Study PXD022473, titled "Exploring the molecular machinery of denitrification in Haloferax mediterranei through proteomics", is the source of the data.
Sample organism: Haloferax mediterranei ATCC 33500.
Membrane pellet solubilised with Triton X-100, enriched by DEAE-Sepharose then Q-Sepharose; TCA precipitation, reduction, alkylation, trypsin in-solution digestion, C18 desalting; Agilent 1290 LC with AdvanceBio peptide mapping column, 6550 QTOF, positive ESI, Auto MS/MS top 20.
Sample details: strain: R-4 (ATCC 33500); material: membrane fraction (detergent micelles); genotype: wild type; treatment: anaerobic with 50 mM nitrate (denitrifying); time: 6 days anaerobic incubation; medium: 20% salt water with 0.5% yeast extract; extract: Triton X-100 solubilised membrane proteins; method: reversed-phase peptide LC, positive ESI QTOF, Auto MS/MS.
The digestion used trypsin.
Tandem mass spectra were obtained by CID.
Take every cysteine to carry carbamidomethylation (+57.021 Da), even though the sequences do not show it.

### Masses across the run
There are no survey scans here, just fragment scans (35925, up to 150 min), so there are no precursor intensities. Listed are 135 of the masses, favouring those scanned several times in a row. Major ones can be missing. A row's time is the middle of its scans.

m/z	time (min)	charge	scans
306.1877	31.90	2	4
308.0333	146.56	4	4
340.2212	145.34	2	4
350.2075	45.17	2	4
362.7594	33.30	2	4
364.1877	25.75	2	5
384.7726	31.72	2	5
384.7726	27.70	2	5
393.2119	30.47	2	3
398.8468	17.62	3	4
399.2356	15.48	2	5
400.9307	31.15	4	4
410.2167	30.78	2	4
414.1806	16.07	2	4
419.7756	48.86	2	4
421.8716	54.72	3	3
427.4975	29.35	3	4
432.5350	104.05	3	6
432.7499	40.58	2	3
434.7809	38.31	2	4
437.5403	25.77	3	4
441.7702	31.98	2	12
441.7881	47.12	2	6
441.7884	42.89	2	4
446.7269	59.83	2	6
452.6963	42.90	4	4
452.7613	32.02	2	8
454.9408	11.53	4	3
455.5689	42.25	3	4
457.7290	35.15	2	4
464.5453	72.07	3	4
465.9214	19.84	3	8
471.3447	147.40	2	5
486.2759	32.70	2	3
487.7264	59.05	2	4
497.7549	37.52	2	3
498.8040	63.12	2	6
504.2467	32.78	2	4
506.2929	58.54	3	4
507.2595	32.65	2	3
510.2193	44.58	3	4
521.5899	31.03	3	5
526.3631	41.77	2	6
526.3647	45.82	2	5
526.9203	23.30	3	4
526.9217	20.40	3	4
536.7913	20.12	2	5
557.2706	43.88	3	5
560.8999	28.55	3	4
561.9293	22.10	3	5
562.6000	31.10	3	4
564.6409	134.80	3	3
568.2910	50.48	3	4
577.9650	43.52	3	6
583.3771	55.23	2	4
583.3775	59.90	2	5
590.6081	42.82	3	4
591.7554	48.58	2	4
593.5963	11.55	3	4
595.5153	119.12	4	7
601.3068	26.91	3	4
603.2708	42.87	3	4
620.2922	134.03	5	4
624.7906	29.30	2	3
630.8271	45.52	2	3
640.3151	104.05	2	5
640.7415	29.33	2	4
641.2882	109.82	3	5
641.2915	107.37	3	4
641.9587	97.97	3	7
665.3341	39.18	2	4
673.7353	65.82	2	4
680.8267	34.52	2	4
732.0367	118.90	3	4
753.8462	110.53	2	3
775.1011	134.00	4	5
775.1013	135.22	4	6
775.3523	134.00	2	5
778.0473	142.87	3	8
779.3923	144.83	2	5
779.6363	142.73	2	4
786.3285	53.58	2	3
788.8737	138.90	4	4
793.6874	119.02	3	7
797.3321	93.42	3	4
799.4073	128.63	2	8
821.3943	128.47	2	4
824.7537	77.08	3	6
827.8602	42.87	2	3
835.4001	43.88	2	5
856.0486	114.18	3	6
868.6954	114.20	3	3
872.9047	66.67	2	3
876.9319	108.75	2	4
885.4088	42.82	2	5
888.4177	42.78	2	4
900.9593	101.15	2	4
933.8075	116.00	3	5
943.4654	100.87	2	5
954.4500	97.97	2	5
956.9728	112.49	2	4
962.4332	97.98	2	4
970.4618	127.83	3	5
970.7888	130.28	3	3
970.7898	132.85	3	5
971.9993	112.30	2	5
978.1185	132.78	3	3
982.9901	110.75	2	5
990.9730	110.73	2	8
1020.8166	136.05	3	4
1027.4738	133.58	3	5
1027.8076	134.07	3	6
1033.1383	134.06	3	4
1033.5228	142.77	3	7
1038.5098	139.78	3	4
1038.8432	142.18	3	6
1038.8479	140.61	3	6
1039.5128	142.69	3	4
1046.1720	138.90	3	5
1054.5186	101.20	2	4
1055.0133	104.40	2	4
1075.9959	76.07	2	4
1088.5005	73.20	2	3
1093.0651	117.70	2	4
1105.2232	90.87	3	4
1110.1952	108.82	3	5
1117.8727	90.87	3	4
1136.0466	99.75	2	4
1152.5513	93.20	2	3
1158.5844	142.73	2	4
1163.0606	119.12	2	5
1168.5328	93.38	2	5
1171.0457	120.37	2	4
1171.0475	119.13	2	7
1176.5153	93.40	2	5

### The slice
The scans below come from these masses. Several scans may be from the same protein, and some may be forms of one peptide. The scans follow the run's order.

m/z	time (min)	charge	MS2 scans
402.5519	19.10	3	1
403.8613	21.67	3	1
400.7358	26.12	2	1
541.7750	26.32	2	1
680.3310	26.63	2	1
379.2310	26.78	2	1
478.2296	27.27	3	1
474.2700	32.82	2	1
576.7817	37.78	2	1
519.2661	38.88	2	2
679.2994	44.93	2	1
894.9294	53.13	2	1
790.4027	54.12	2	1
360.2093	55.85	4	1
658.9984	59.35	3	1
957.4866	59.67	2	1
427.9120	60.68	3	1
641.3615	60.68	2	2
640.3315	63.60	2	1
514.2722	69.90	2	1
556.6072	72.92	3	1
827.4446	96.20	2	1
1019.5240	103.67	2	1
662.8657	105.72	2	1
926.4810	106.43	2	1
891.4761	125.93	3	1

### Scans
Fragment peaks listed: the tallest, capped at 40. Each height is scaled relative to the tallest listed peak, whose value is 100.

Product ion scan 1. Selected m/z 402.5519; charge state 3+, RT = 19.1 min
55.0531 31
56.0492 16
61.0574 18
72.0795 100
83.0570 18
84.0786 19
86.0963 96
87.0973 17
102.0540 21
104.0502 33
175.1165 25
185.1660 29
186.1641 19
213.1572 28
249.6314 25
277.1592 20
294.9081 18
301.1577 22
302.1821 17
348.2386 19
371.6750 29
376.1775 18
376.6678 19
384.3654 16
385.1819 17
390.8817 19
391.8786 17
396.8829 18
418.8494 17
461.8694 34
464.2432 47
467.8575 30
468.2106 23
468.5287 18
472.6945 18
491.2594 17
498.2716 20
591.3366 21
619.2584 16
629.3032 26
Possible peptides:
1) KPGQSMITTSR (confidence 90%)
Source protein: Chorismate synthase (aroC, I3R4C2)
Peak annotations:
  86.10 L/I immonium
  104.05 M immonium
  175.12 y1
  464.24 y4
  498.27 b5
  629.30 b6

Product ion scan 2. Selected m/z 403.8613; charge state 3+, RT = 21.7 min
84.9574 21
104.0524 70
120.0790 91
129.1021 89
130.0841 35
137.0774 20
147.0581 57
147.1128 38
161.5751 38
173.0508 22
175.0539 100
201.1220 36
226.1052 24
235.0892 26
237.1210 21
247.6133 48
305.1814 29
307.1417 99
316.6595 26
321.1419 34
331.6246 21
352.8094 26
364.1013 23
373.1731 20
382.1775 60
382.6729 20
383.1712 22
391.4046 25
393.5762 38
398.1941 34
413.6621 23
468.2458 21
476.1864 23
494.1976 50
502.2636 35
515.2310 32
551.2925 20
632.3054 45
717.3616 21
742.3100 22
Possible peptides:
1) PSHGDFTYSAK (confidence 90%)
Source protein: Chorismate synthase (aroC, I3R4C2)
Peak annotations:
  120.08 F immonium
  129.10 y1-H2O
  130.08 y1-NH3
  147.11 y1
  201.12 y2-NH3
  305.18 y3
  321.14 b6^2
  468.25 y4
  476.19 b5-H2O
  494.20 b5
  742.31 b7

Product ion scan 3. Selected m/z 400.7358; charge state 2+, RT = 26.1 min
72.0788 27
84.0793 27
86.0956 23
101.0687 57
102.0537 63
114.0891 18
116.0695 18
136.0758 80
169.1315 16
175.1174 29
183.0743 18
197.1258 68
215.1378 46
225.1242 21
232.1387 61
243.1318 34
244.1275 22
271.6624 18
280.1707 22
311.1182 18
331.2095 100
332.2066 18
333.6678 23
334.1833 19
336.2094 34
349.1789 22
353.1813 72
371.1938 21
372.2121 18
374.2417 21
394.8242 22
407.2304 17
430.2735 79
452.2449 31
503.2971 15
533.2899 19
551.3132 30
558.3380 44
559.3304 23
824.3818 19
Possible peptides:
1) EIQVVGR (confidence 99%)
Source protein: Chorismate synthase (aroC, I3R4C2)
Peak annotations:
  72.08 V immonium
  86.10 L/I immonium
  101.07 Q immonium
  102.05 a1
  175.12 y1
  215.14 a2
  225.12 b2-H2O
  232.14 y2
  243.13 b2
  331.21 y3
  336.21 y6^2
  353.18 b3-H2O
  371.19 b3
  430.27 y4
  452.24 b4-H2O
  551.31 b5-H2O
  558.34 y5

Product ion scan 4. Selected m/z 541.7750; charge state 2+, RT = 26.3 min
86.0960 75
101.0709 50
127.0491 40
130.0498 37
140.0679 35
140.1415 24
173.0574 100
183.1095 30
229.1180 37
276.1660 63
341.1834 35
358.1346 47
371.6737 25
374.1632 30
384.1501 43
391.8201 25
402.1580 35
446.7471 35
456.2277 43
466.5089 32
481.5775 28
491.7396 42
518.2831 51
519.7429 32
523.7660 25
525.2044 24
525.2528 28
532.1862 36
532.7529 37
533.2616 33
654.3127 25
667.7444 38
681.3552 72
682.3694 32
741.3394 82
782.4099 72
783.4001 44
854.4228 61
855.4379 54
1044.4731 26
Possible peptides:
1) EVLSEYQSK (confidence 90%)
Source protein: Lysine--tRNA ligase (lysS, I3R5Y4)
Peak annotations:
  86.10 L/I immonium
  101.07 Q immonium
  229.12 b2
  533.26 precursor-NH3^2
  654.31 y5
  741.34 y6
  854.42 y7

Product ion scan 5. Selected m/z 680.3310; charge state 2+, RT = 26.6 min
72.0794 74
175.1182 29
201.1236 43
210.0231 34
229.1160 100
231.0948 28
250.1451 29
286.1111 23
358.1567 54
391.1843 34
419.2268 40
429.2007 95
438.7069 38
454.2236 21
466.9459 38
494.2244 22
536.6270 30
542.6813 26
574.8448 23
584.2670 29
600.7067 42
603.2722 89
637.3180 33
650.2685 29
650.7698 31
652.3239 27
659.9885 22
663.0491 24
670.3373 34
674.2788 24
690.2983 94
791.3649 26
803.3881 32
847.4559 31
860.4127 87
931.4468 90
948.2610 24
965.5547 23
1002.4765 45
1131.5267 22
Possible peptides:
1) VEEAAGISPDESR (confidence 90%)
Source protein: Gas vesicle protein J (gvpJ, Q02235)
Peak annotations:
  72.08 V immonium
  175.12 y1
  201.12 a2
  229.12 b2
  358.16 b3
  429.20 b4
  603.27 y5
  652.32 b7-H2O
  670.34 b7
  690.30 y6
  803.39 y7
  860.41 y8
  931.45 y9
  1002.48 y10
  1131.53 y11

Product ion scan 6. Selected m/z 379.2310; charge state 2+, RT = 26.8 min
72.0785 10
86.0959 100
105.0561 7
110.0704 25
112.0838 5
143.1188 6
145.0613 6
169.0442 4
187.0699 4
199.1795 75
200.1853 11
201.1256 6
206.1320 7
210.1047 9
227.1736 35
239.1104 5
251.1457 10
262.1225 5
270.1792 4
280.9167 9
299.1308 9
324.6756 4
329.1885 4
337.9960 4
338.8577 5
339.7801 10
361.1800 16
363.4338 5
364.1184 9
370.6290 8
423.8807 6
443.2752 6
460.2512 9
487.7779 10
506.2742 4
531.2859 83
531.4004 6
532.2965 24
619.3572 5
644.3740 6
Possible peptides:
1) IIAVGER (confidence 65%)
Source protein: 5'-deoxyadenosine deaminase (ssnA, I3R8N1), if the peptide is right
Peak annotations:
  72.08 V immonium
  86.10 L/I immonium
  187.07 internal GE
  199.18 a2
  200.19 a2+i
  227.17 b2
  361.18 y3
  460.25 y4
  531.29 y5
  644.37 y6

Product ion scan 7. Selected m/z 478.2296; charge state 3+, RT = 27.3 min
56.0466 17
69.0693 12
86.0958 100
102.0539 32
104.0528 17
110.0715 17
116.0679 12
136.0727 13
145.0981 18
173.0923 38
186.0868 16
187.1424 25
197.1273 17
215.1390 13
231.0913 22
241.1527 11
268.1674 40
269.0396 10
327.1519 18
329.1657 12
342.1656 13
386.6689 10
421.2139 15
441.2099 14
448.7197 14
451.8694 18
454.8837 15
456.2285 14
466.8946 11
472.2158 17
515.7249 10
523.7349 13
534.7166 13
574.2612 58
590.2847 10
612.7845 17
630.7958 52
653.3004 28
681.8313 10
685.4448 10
Possible peptides:
1) ATLTETYPDHER (confidence 90%)
Source protein: 5'-deoxyadenosine deaminase (ssnA, I3R8N1)
Peak annotations:
  86.10 L/I immonium
  102.05 E immonium
  110.07 H immonium
  136.07 Y immonium
  145.10 a2
  173.09 b2
  187.14 internal TL-CO
  197.13 internal TL-H2O
  215.14 internal TL
  268.17 b3-H2O
  327.15 y5^2
  472.22 precursor-H2O^3
  523.73 y8^2
  574.26 y9^2
  630.80 y10^2
  653.30 y5

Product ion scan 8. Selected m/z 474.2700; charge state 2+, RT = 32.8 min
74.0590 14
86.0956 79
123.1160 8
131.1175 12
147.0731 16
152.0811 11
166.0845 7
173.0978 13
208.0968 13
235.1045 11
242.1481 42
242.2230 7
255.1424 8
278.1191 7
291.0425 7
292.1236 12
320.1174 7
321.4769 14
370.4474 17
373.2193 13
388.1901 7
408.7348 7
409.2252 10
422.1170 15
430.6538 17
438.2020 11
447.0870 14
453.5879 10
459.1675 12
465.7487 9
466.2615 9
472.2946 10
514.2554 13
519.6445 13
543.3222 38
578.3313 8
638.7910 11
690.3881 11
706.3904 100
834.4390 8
Possible peptides:
1) IQYAVTPR (confidence 99%)
Source protein: 5'-deoxyadenosine deaminase (ssnA, I3R8N1)
Peak annotations:
  74.06 T immonium
  86.10 L/I immonium
  242.15 b2
  255.14 y2-NH3
  373.22 y3
  388.19 b3-NH3
  465.75 precursor-NH3^2
  472.29 y4
  543.32 y5
  706.39 y6
  834.44 y7

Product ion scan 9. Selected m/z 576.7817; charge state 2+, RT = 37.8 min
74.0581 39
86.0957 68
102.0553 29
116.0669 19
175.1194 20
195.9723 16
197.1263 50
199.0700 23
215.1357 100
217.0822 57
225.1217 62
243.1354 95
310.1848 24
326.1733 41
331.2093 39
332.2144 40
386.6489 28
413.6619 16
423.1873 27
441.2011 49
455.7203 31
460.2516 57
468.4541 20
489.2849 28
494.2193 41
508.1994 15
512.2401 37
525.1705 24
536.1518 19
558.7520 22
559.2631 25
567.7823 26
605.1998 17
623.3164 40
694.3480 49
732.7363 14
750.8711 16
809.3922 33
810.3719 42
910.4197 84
Possible peptides:
1) ELTDAYEGVR (confidence 99%)
Source protein: 5'-deoxyadenosine deaminase (ssnA, I3R8N1)
Peak annotations:
  86.10 L/I immonium
  102.06 a1
  175.12 y1
  199.07 internal TD-H2O
  215.14 a2
  217.08 internal TD
  225.12 b2-H2O
  243.14 b2
  326.17 b3-H2O
  331.21 y3
  441.20 b4-H2O
  455.72 y8^2
  460.25 y4
  512.24 b5-H2O
  567.78 precursor-H2O^2
  623.32 y5
  694.35 y6
  809.39 y7
  910.42 y8

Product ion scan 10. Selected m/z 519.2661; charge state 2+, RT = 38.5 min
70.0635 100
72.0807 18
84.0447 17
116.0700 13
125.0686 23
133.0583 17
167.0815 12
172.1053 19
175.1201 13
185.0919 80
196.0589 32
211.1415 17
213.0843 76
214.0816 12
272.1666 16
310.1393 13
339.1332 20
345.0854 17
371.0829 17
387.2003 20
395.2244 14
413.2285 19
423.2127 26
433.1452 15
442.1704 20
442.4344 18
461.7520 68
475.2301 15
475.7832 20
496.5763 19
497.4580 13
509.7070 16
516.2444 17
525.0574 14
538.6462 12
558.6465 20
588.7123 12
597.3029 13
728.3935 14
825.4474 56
Possible peptides:
1) DPPLVEDRP (confidence 99%)
Source protein: Iron transporter (C439_18213, M0IN56)
Peak annotations:
  70.06 P immonium
  72.08 V immonium
  84.04 E-H2O immonium
  116.07 y1
  185.09 a2
  213.08 b2
  272.17 y2
  310.14 b3
  387.20 y3
  413.23 y7^2
  461.75 y8^2
  516.24 y4
  597.30 y5-H2O
  728.39 y6
  825.45 y7

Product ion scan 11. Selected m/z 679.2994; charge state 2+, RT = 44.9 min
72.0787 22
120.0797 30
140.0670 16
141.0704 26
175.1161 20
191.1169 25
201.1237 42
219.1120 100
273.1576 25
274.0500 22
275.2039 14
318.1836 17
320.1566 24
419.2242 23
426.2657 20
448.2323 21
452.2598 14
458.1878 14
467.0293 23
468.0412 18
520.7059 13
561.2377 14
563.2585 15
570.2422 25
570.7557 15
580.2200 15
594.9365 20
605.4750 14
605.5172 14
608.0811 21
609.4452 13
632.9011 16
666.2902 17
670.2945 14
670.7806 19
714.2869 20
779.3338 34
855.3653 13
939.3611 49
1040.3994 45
Possible peptides:
1) FAVTCSEDCLR (confidence 99%)
Source protein: 5'-deoxyadenosine deaminase (ssnA, I3R8N1)
Peak annotations:
  72.08 V immonium
  120.08 F immonium
  175.12 y1
  191.12 a2
  201.12 internal VT
  219.11 b2
  318.18 b3
  419.22 b4
  448.23 y3
  520.71 y8^2
  561.24 y9-H2O^2
  563.26 y4
  570.24 y9^2
  666.29 b6
  670.29 precursor-H2O^2
  670.78 precursor-NH3^2
  779.33 y6
  939.36 y7
  1040.40 y8

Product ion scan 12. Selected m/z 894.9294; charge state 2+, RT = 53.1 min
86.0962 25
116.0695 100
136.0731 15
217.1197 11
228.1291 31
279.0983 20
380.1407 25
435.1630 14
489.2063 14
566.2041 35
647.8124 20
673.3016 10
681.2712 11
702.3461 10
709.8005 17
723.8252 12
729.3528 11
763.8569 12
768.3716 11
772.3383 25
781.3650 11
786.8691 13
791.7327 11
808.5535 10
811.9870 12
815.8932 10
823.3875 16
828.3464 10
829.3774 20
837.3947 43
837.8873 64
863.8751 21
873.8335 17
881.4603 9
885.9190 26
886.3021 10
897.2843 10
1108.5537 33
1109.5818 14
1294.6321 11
Possible peptides:
1) INPDRLDGQVGEYDTP (confidence 75%)
Source protein: Chorismate synthase (aroC, I3R4C2), if the peptide is right
Peak annotations:
  86.10 L/I immonium
  116.07 y1
  136.07 Y immonium
  217.12 y2
  279.10 internal YD
  647.81 b12^2
  681.27 y6
  723.83 y13-H2O^2
  729.35 b13^2
  781.37 y14^2
  786.87 b14^2
  829.38 y15-H2O^2
  837.39 b15^2
  881.46 b8
  885.92 precursor-H2O^2
  1108.55 b10
  1294.63 b12

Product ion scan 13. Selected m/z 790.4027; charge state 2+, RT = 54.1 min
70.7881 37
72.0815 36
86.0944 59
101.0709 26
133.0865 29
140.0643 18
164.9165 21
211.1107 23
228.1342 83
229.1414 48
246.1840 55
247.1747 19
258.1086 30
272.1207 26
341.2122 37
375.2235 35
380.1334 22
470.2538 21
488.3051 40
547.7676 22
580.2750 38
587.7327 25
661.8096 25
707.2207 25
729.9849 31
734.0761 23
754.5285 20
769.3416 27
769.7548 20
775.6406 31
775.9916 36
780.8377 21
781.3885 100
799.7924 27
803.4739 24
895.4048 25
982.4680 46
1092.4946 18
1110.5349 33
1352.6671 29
Possible peptides:
1) QVLEQSEYDIEVK (confidence 99%)
Source protein: Chorismate synthase (aroC, I3R4C2)
Peak annotations:
  72.08 V immonium
  86.09 L/I immonium
  101.07 a1
  211.11 b2-NH3
  228.13 b2
  246.18 y2
  258.11 internal EQ
  341.21 b3
  375.22 y3
  470.25 b4
  488.31 y4
  781.39 precursor-H2O^2
  982.47 y8
  1092.49 b9
  1110.53 y9
  1352.67 y11

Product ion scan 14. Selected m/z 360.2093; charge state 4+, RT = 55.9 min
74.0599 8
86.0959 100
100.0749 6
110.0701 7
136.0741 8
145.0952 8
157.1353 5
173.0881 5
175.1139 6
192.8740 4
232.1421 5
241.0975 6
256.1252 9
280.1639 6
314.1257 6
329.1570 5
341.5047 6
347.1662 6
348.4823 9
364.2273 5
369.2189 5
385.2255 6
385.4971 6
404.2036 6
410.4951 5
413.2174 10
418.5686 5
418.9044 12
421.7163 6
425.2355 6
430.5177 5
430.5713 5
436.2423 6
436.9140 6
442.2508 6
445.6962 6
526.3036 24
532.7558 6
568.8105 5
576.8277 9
Possible peptides:
1) IATTLLHELDRR (confidence 99%)
Source protein: acetyl-CoA C-acyltransferase (aca1, I3RB67)
Peak annotations:
  74.06 T immonium
  86.10 L/I immonium
  110.07 H immonium
  157.14 a2
  280.16 y4^2
  369.22 b4-H2O
  413.22 y6^2
  418.57 y10^3
  442.25 y11^3
  526.30 y8^2
  576.83 y9^2

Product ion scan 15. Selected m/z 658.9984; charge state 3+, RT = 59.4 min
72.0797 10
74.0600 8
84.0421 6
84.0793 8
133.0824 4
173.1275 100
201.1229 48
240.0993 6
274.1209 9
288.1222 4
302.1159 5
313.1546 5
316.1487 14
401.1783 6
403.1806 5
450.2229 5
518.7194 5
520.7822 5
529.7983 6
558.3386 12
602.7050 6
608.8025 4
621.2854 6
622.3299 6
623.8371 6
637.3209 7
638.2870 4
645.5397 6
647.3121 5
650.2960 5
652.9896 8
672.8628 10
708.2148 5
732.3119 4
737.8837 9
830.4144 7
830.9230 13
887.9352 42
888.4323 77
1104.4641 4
Possible peptides:
1) TVDWETGEEKEIQVVGR (confidence 90%)
Source protein: Chorismate synthase (aroC, I3R4C2)
Peak annotations:
  72.08 V immonium
  74.06 a1
  84.08 K-NH3 immonium
  173.13 a2
  201.12 b2
  316.15 b3
  401.18 internal VDW
  520.78 y9-NH3^2
  558.34 y5
  622.33 y11^2
  652.99 precursor-H2O^3
  672.86 y12^2
  732.31 b6
  830.41 y14^2
  830.92 y14^2+i
  887.94 y15^2
  888.43 y15^2+i

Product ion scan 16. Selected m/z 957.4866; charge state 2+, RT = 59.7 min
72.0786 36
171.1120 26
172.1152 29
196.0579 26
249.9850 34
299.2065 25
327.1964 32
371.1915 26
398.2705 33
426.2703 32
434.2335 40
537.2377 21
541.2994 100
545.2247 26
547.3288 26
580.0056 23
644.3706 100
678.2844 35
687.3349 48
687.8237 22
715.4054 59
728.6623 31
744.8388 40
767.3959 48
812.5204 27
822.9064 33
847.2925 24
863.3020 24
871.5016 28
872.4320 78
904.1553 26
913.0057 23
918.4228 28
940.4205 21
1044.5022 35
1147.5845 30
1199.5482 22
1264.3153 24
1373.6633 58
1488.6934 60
Possible peptides:
1) AVVGVDPEEM[+15.9949]GVAPISATR (confidence 99%)
Source protein: acetyl-CoA C-acyltransferase (aca1, I3RB67)
Peak annotations:
  72.08 V immonium
  171.11 b2
  299.21 a4
  327.20 b4
  371.19 internal VGVD
  426.27 b5
  434.23 y4
  541.30 b6
  547.33 y5
  644.37 y6
  687.33 y13^2
  715.41 y7
  744.84 y14^2
  767.40 b8
  822.91 y16^2
  871.50 y9
  872.43 y17^2
  1147.58 y11
  1199.55 b12
  1373.66 y13
  1488.69 y14

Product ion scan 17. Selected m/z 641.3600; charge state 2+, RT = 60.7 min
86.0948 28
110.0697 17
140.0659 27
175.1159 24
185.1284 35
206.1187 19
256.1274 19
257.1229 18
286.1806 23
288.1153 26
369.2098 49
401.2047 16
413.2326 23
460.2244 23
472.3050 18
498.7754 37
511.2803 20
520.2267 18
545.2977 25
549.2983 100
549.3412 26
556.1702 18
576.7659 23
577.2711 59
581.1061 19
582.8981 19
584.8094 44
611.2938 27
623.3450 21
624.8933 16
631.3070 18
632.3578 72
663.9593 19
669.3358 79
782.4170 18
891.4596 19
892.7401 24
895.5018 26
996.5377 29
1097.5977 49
Possible peptides:
1) IATTLLHELDR (confidence 99%)
Source protein: acetyl-CoA C-acyltransferase (aca1, I3RB67)
Peak annotations:
  86.09 L/I immonium
  110.07 H immonium
  175.12 y1
  185.13 b2
  286.18 b3
  369.21 b4-H2O
  498.78 y8^2
  545.30 b10-H2O^2
  549.30 y9^2
  584.81 y10^2
  632.36 precursor-H2O^2
  669.34 y5
  782.42 y6
  895.50 y7
  996.54 y8
  1097.60 y9

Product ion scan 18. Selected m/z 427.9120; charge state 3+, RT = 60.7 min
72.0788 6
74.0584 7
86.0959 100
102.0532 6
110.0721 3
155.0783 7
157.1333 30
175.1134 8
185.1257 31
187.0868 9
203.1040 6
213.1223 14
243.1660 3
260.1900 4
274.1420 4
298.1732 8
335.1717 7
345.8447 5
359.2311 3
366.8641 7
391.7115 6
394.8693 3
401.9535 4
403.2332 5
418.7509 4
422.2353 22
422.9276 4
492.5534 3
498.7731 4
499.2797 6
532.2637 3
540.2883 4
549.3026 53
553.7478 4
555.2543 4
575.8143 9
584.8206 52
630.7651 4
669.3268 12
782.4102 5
The same neutral mass as scan 17, in a different charge state and at about the same time. Shared peaks include scan 17's b2, y5, y6, y8^2, y9^2 and y10^2.
Possible peptides:
1) IATTLLHELDR (confidence 99%)
Source protein: acetyl-CoA C-acyltransferase (aca1, I3RB67)
Peak annotations:
  74.06 T immonium
  86.10 L/I immonium
  102.05 E immonium
  110.07 H immonium
  157.13 a2
  185.13 b2
  203.10 internal TT
  335.17 y5^2
  391.71 y6^2
  403.23 y3
  422.24 precursor-NH3^3
  498.77 y8^2
  532.26 y4
  540.29 y9-H2O^2
  549.30 y9^2
  575.81 y10-H2O^2
  584.82 y10^2
  669.33 y5
  782.41 y6

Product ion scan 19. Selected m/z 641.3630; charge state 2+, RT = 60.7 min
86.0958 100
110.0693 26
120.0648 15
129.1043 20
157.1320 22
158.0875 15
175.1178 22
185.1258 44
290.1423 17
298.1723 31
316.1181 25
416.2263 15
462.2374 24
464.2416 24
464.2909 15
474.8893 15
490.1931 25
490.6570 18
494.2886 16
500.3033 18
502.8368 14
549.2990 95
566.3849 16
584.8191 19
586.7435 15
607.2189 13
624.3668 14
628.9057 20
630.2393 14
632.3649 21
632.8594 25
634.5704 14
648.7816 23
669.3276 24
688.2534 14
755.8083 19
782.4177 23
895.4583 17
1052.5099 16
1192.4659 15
The same neutral mass as scan 18, in a different charge state and at about the same time. The peaks in common include scan 18's b2, y5, y6, y9^2 and y10^2.
Possible peptides:
1) IATTLLHELDR (confidence 99%)
Source protein: acetyl-CoA C-acyltransferase (aca1, I3RB67)
Peak annotations:
  86.10 L/I immonium
  110.07 H immonium
  157.13 a2
  175.12 y1
  185.13 b2
  290.14 y2
  500.30 b5
  549.30 y9^2
  584.82 y10^2
  632.36 precursor-H2O^2
  632.86 precursor-NH3^2
  669.33 y5
  782.42 y6

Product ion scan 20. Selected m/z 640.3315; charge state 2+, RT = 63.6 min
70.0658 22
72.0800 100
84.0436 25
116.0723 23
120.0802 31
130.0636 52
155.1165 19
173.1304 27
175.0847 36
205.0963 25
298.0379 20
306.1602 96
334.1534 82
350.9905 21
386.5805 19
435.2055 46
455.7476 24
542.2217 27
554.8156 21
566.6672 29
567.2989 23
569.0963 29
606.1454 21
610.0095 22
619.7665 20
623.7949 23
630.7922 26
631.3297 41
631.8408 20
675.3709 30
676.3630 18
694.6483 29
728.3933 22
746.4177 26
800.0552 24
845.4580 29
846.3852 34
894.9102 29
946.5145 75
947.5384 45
Possible peptides:
1) FWTVAGTELQK (confidence 90%)
Source protein: Iron transporter (C439_18213, M0IN56)
Peak annotations:
  72.08 V immonium
  84.04 E-H2O immonium
  120.08 F immonium
  306.16 a2
  334.15 b2
  435.21 b3
  631.33 precursor-H2O^2
  675.37 y6
  728.39 y7-H2O
  746.42 y7
  845.46 y8
  946.51 y9

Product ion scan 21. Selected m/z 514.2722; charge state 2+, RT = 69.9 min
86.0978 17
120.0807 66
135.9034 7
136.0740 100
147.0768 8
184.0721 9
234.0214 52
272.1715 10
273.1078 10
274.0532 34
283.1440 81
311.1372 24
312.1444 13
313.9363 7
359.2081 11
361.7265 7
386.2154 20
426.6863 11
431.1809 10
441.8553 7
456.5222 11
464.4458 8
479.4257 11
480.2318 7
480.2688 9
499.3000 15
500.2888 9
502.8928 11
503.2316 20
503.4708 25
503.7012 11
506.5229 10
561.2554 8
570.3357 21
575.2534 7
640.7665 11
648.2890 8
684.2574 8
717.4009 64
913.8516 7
Possible peptides:
1) YFFALNPR (confidence 99%)
Source protein: Lysine--tRNA ligase (lysS, I3R5Y4)
Peak annotations:
  86.10 L/I immonium
  120.08 F immonium
  136.07 Y immonium
  272.17 y2
  283.14 a2
  311.14 b2
  359.21 y6^2
  386.22 y3
  499.30 y4
  570.34 y5
  717.40 y6

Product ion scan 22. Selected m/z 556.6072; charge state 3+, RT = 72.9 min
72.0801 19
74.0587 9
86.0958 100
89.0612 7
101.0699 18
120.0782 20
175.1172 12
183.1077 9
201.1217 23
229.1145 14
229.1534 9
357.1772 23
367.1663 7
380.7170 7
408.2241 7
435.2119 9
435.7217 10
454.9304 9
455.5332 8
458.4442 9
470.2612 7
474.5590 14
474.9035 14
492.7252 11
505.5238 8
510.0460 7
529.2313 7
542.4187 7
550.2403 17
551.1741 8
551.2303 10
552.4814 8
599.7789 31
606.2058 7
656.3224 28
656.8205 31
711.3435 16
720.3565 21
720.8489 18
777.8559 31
Possible peptides:
1) LDQLVDDFDRFER (confidence 99%)
Source protein: Lysine--tRNA ligase (lysS, I3R5Y4)
Peak annotations:
  72.08 V immonium
  86.10 L/I immonium
  101.07 Q immonium
  120.08 F immonium
  175.12 y1
  201.12 a2
  229.11 b2
  357.18 b3
  435.21 y6^2
  470.26 b4
  492.73 y7^2
  550.24 y8^2
  599.78 y9^2
  656.32 y10^2
  656.82 y10^2+i
  711.34 y11-H2O^2
  720.36 y11^2
  777.86 y12^2

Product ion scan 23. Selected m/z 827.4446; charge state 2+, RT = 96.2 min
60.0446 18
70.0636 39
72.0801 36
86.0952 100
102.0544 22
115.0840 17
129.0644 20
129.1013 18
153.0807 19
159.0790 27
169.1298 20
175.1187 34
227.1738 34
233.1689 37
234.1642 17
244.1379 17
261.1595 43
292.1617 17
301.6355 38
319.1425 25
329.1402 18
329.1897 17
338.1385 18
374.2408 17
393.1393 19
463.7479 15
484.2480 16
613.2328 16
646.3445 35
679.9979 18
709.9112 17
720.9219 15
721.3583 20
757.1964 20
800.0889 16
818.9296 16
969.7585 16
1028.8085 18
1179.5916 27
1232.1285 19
Possible peptides:
1) FLLTGDTLFVESVGR (confidence 90%)
Source protein: Hydroxyacylglutathione hydrolase (gloB, I3R898)
Peak annotations:
  60.04 S immonium
  72.08 V immonium
  86.10 L/I immonium
  102.05 E immonium
  175.12 y1
  233.17 a2
  261.16 b2
  374.24 b3
  646.34 y6
  818.93 precursor-NH3^2
  1179.59 y11

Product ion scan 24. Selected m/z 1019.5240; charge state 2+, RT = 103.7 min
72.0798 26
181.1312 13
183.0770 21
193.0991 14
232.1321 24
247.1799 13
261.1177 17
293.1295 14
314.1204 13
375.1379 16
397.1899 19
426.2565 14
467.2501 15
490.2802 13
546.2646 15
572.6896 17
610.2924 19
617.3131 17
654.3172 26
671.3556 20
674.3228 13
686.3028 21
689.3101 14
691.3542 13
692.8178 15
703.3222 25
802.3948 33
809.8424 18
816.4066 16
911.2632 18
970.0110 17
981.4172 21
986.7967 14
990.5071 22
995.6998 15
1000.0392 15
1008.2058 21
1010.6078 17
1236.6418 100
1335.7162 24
Possible peptides:
1) LGQAMMAVPAATAFEFGLGR (confidence 60%)
Source protein: Chorismate synthase (aroC, I3R4C2), if the peptide is right
Peak annotations:
  72.08 V immonium
  686.30 b7-NH3
  703.32 b7
  802.39 b8
  1236.64 y12
  1335.72 y13

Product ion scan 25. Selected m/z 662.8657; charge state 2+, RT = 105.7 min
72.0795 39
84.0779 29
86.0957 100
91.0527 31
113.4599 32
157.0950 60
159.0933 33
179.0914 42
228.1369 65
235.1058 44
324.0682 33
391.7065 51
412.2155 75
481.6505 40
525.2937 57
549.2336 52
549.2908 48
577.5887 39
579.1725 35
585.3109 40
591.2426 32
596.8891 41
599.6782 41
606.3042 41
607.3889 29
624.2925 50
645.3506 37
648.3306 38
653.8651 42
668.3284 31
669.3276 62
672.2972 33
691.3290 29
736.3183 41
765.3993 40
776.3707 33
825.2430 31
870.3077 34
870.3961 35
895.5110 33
Against scan 18, this peptide measures about 43.00 Da heavier. Shared peaks include scan 18's y5, y6^2 and y9^2.
Possible peptides:
1) [+43.0058]-IATTLLHELDR (confidence 85%)
Source protein: acetyl-CoA C-acyltransferase (aca1, I3RB67)
Peak annotations:
  86.10 L/I immonium
  157.10 b1
  228.14 b2
  391.71 y6^2
  412.22 b4-H2O
  525.29 b5-H2O
  549.29 y9^2
  653.87 precursor-H2O^2
  669.33 y5
  765.40 y6-NH3
  895.51 y7

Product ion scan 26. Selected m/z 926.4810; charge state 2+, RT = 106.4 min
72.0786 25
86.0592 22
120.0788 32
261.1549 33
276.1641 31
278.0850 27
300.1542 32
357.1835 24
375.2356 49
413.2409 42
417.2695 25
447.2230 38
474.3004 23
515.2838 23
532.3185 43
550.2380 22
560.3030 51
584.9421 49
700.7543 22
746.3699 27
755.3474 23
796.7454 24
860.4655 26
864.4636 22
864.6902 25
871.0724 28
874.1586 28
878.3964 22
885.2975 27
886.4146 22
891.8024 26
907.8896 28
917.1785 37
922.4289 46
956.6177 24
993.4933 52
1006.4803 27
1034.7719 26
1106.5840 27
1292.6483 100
Possible peptides:
1) LGEFLGELEQDFVVTR (confidence 99%)
Source protein: Lysine--tRNA ligase (lysS, I3R5Y4)
Peak annotations:
  72.08 V immonium
  120.08 F immonium
  276.16 y2
  300.15 b3
  375.24 y3
  413.24 internal LGEL
  447.22 b4
  474.30 y4
  560.30 b5
  746.37 b7
  864.46 y7
  993.49 y8
  1106.58 y9
  1292.65 y11

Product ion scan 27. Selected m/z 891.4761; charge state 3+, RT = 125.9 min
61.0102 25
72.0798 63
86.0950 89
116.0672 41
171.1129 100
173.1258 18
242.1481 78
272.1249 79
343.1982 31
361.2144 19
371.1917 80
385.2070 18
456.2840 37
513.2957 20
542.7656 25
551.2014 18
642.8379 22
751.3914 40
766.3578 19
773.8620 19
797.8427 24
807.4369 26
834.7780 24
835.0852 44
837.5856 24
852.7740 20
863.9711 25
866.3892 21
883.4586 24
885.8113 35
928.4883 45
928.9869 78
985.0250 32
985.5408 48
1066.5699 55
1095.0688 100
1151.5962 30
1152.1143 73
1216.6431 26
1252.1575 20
Possible peptides:
1) VAAELGYLELIESGTTTVVDHLSVR (confidence 99%)
Source protein: 5'-deoxyadenosine deaminase (ssnA, I3R8N1)
Peak annotations:
  72.08 V immonium
  86.10 L/I immonium
  171.11 b2
  242.15 b3
  272.12 internal AAE
  343.20 a4
  361.21 y3
  371.19 b4
  385.21 internal AAEL
  456.28 y4-H2O
  513.30 y9^2
  642.84 y12^2
  807.44 y15^2
  863.97 y16^2
  885.81 precursor-NH3^3
  928.49 y17^2
  928.99 y17^2+i
  985.03 y18^2
  1066.57 y19^2
  1095.07 y20^2
  1151.60 y21^2

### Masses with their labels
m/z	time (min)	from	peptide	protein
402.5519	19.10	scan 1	KPGQSMITTSR	aroC
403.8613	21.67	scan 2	PSHGDFTYSAK	aroC
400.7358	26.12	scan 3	EIQVVGR	aroC
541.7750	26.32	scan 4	EVLSEYQSK	lysS
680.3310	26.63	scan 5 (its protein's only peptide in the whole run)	VEEAAGISPDESR	gvpJ (rests on one peptide)
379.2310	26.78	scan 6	IIAVGER (uncertain)	ssnA, if the peptide is right
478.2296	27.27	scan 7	ATLTETYPDHER	ssnA
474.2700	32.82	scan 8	IQYAVTPR	ssnA
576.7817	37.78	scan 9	ELTDAYEGVR	ssnA
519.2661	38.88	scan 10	DPPLVEDRP	Iron transporter (M0IN56)
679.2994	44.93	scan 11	FAVTCSEDCLR	ssnA
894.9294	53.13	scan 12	INPDRLDGQVGEYDTP (uncertain)	aroC, if the peptide is right
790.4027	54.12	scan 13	QVLEQSEYDIEVK	aroC
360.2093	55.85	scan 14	IATTLLHELDRR	aca1
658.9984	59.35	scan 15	TVDWETGEEKEIQVVGR	aroC
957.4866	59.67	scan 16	AVVGVDPEEM[+15.9949]GVAPISATR	aca1
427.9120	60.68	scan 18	IATTLLHELDR	aca1
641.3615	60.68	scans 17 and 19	IATTLLHELDR	aca1
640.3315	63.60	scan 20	FWTVAGTELQK	Iron transporter (M0IN56)
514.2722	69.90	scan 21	YFFALNPR	lysS
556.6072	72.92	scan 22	LDQLVDDFDRFER	lysS
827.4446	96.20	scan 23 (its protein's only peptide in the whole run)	FLLTGDTLFVESVGR	gloB (rests on one peptide)
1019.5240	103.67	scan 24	LGQAMMAVPAATAFEFGLGR (uncertain)	aroC, if the peptide is right
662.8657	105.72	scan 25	[+43.0058]-IATTLLHELDR	aca1
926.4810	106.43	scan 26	LGEFLGELEQDFVVTR	lysS
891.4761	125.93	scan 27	VAAELGYLELIESGTTTVVDHLSVR	ssnA

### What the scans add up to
- Scans 1, 2, 3, 13 and 15: 5 peptides of Chorismate synthase (aroC, I3R4C2). These scans cover residues 49-59, 104-114, 143-155 and 314-330 of its 385 residues. Scans 12 and 24 may belong here too.
- Scans 4, 21, 22 and 26: 4 peptides of Lysine--tRNA ligase (lysS, I3R5Y4). These scans cover residues 187-195, 341-348, 358-370 and 532-547 of its 552 residues.
- Scans 7, 8, 9, 11 and 27: 5 peptides of 5'-deoxyadenosine deaminase (ssnA, I3R8N1). These scans cover residues 34-45, 98-122, 179-197 and 201-210 of its 437 residues. Scan 6 may belong here too.
- Scans 10 and 20: 2 peptides of Iron transporter (C439_18213, M0IN56). These scans cover residues 46-54 and 89-99 of its 369 residues.
- Scans 14, 16, 17, 18, 19 and 25: 3 peptides of acetyl-CoA C-acyltransferase (aca1, I3RB67). These scans cover residues 268-286 and 346-357 of its 381 residues.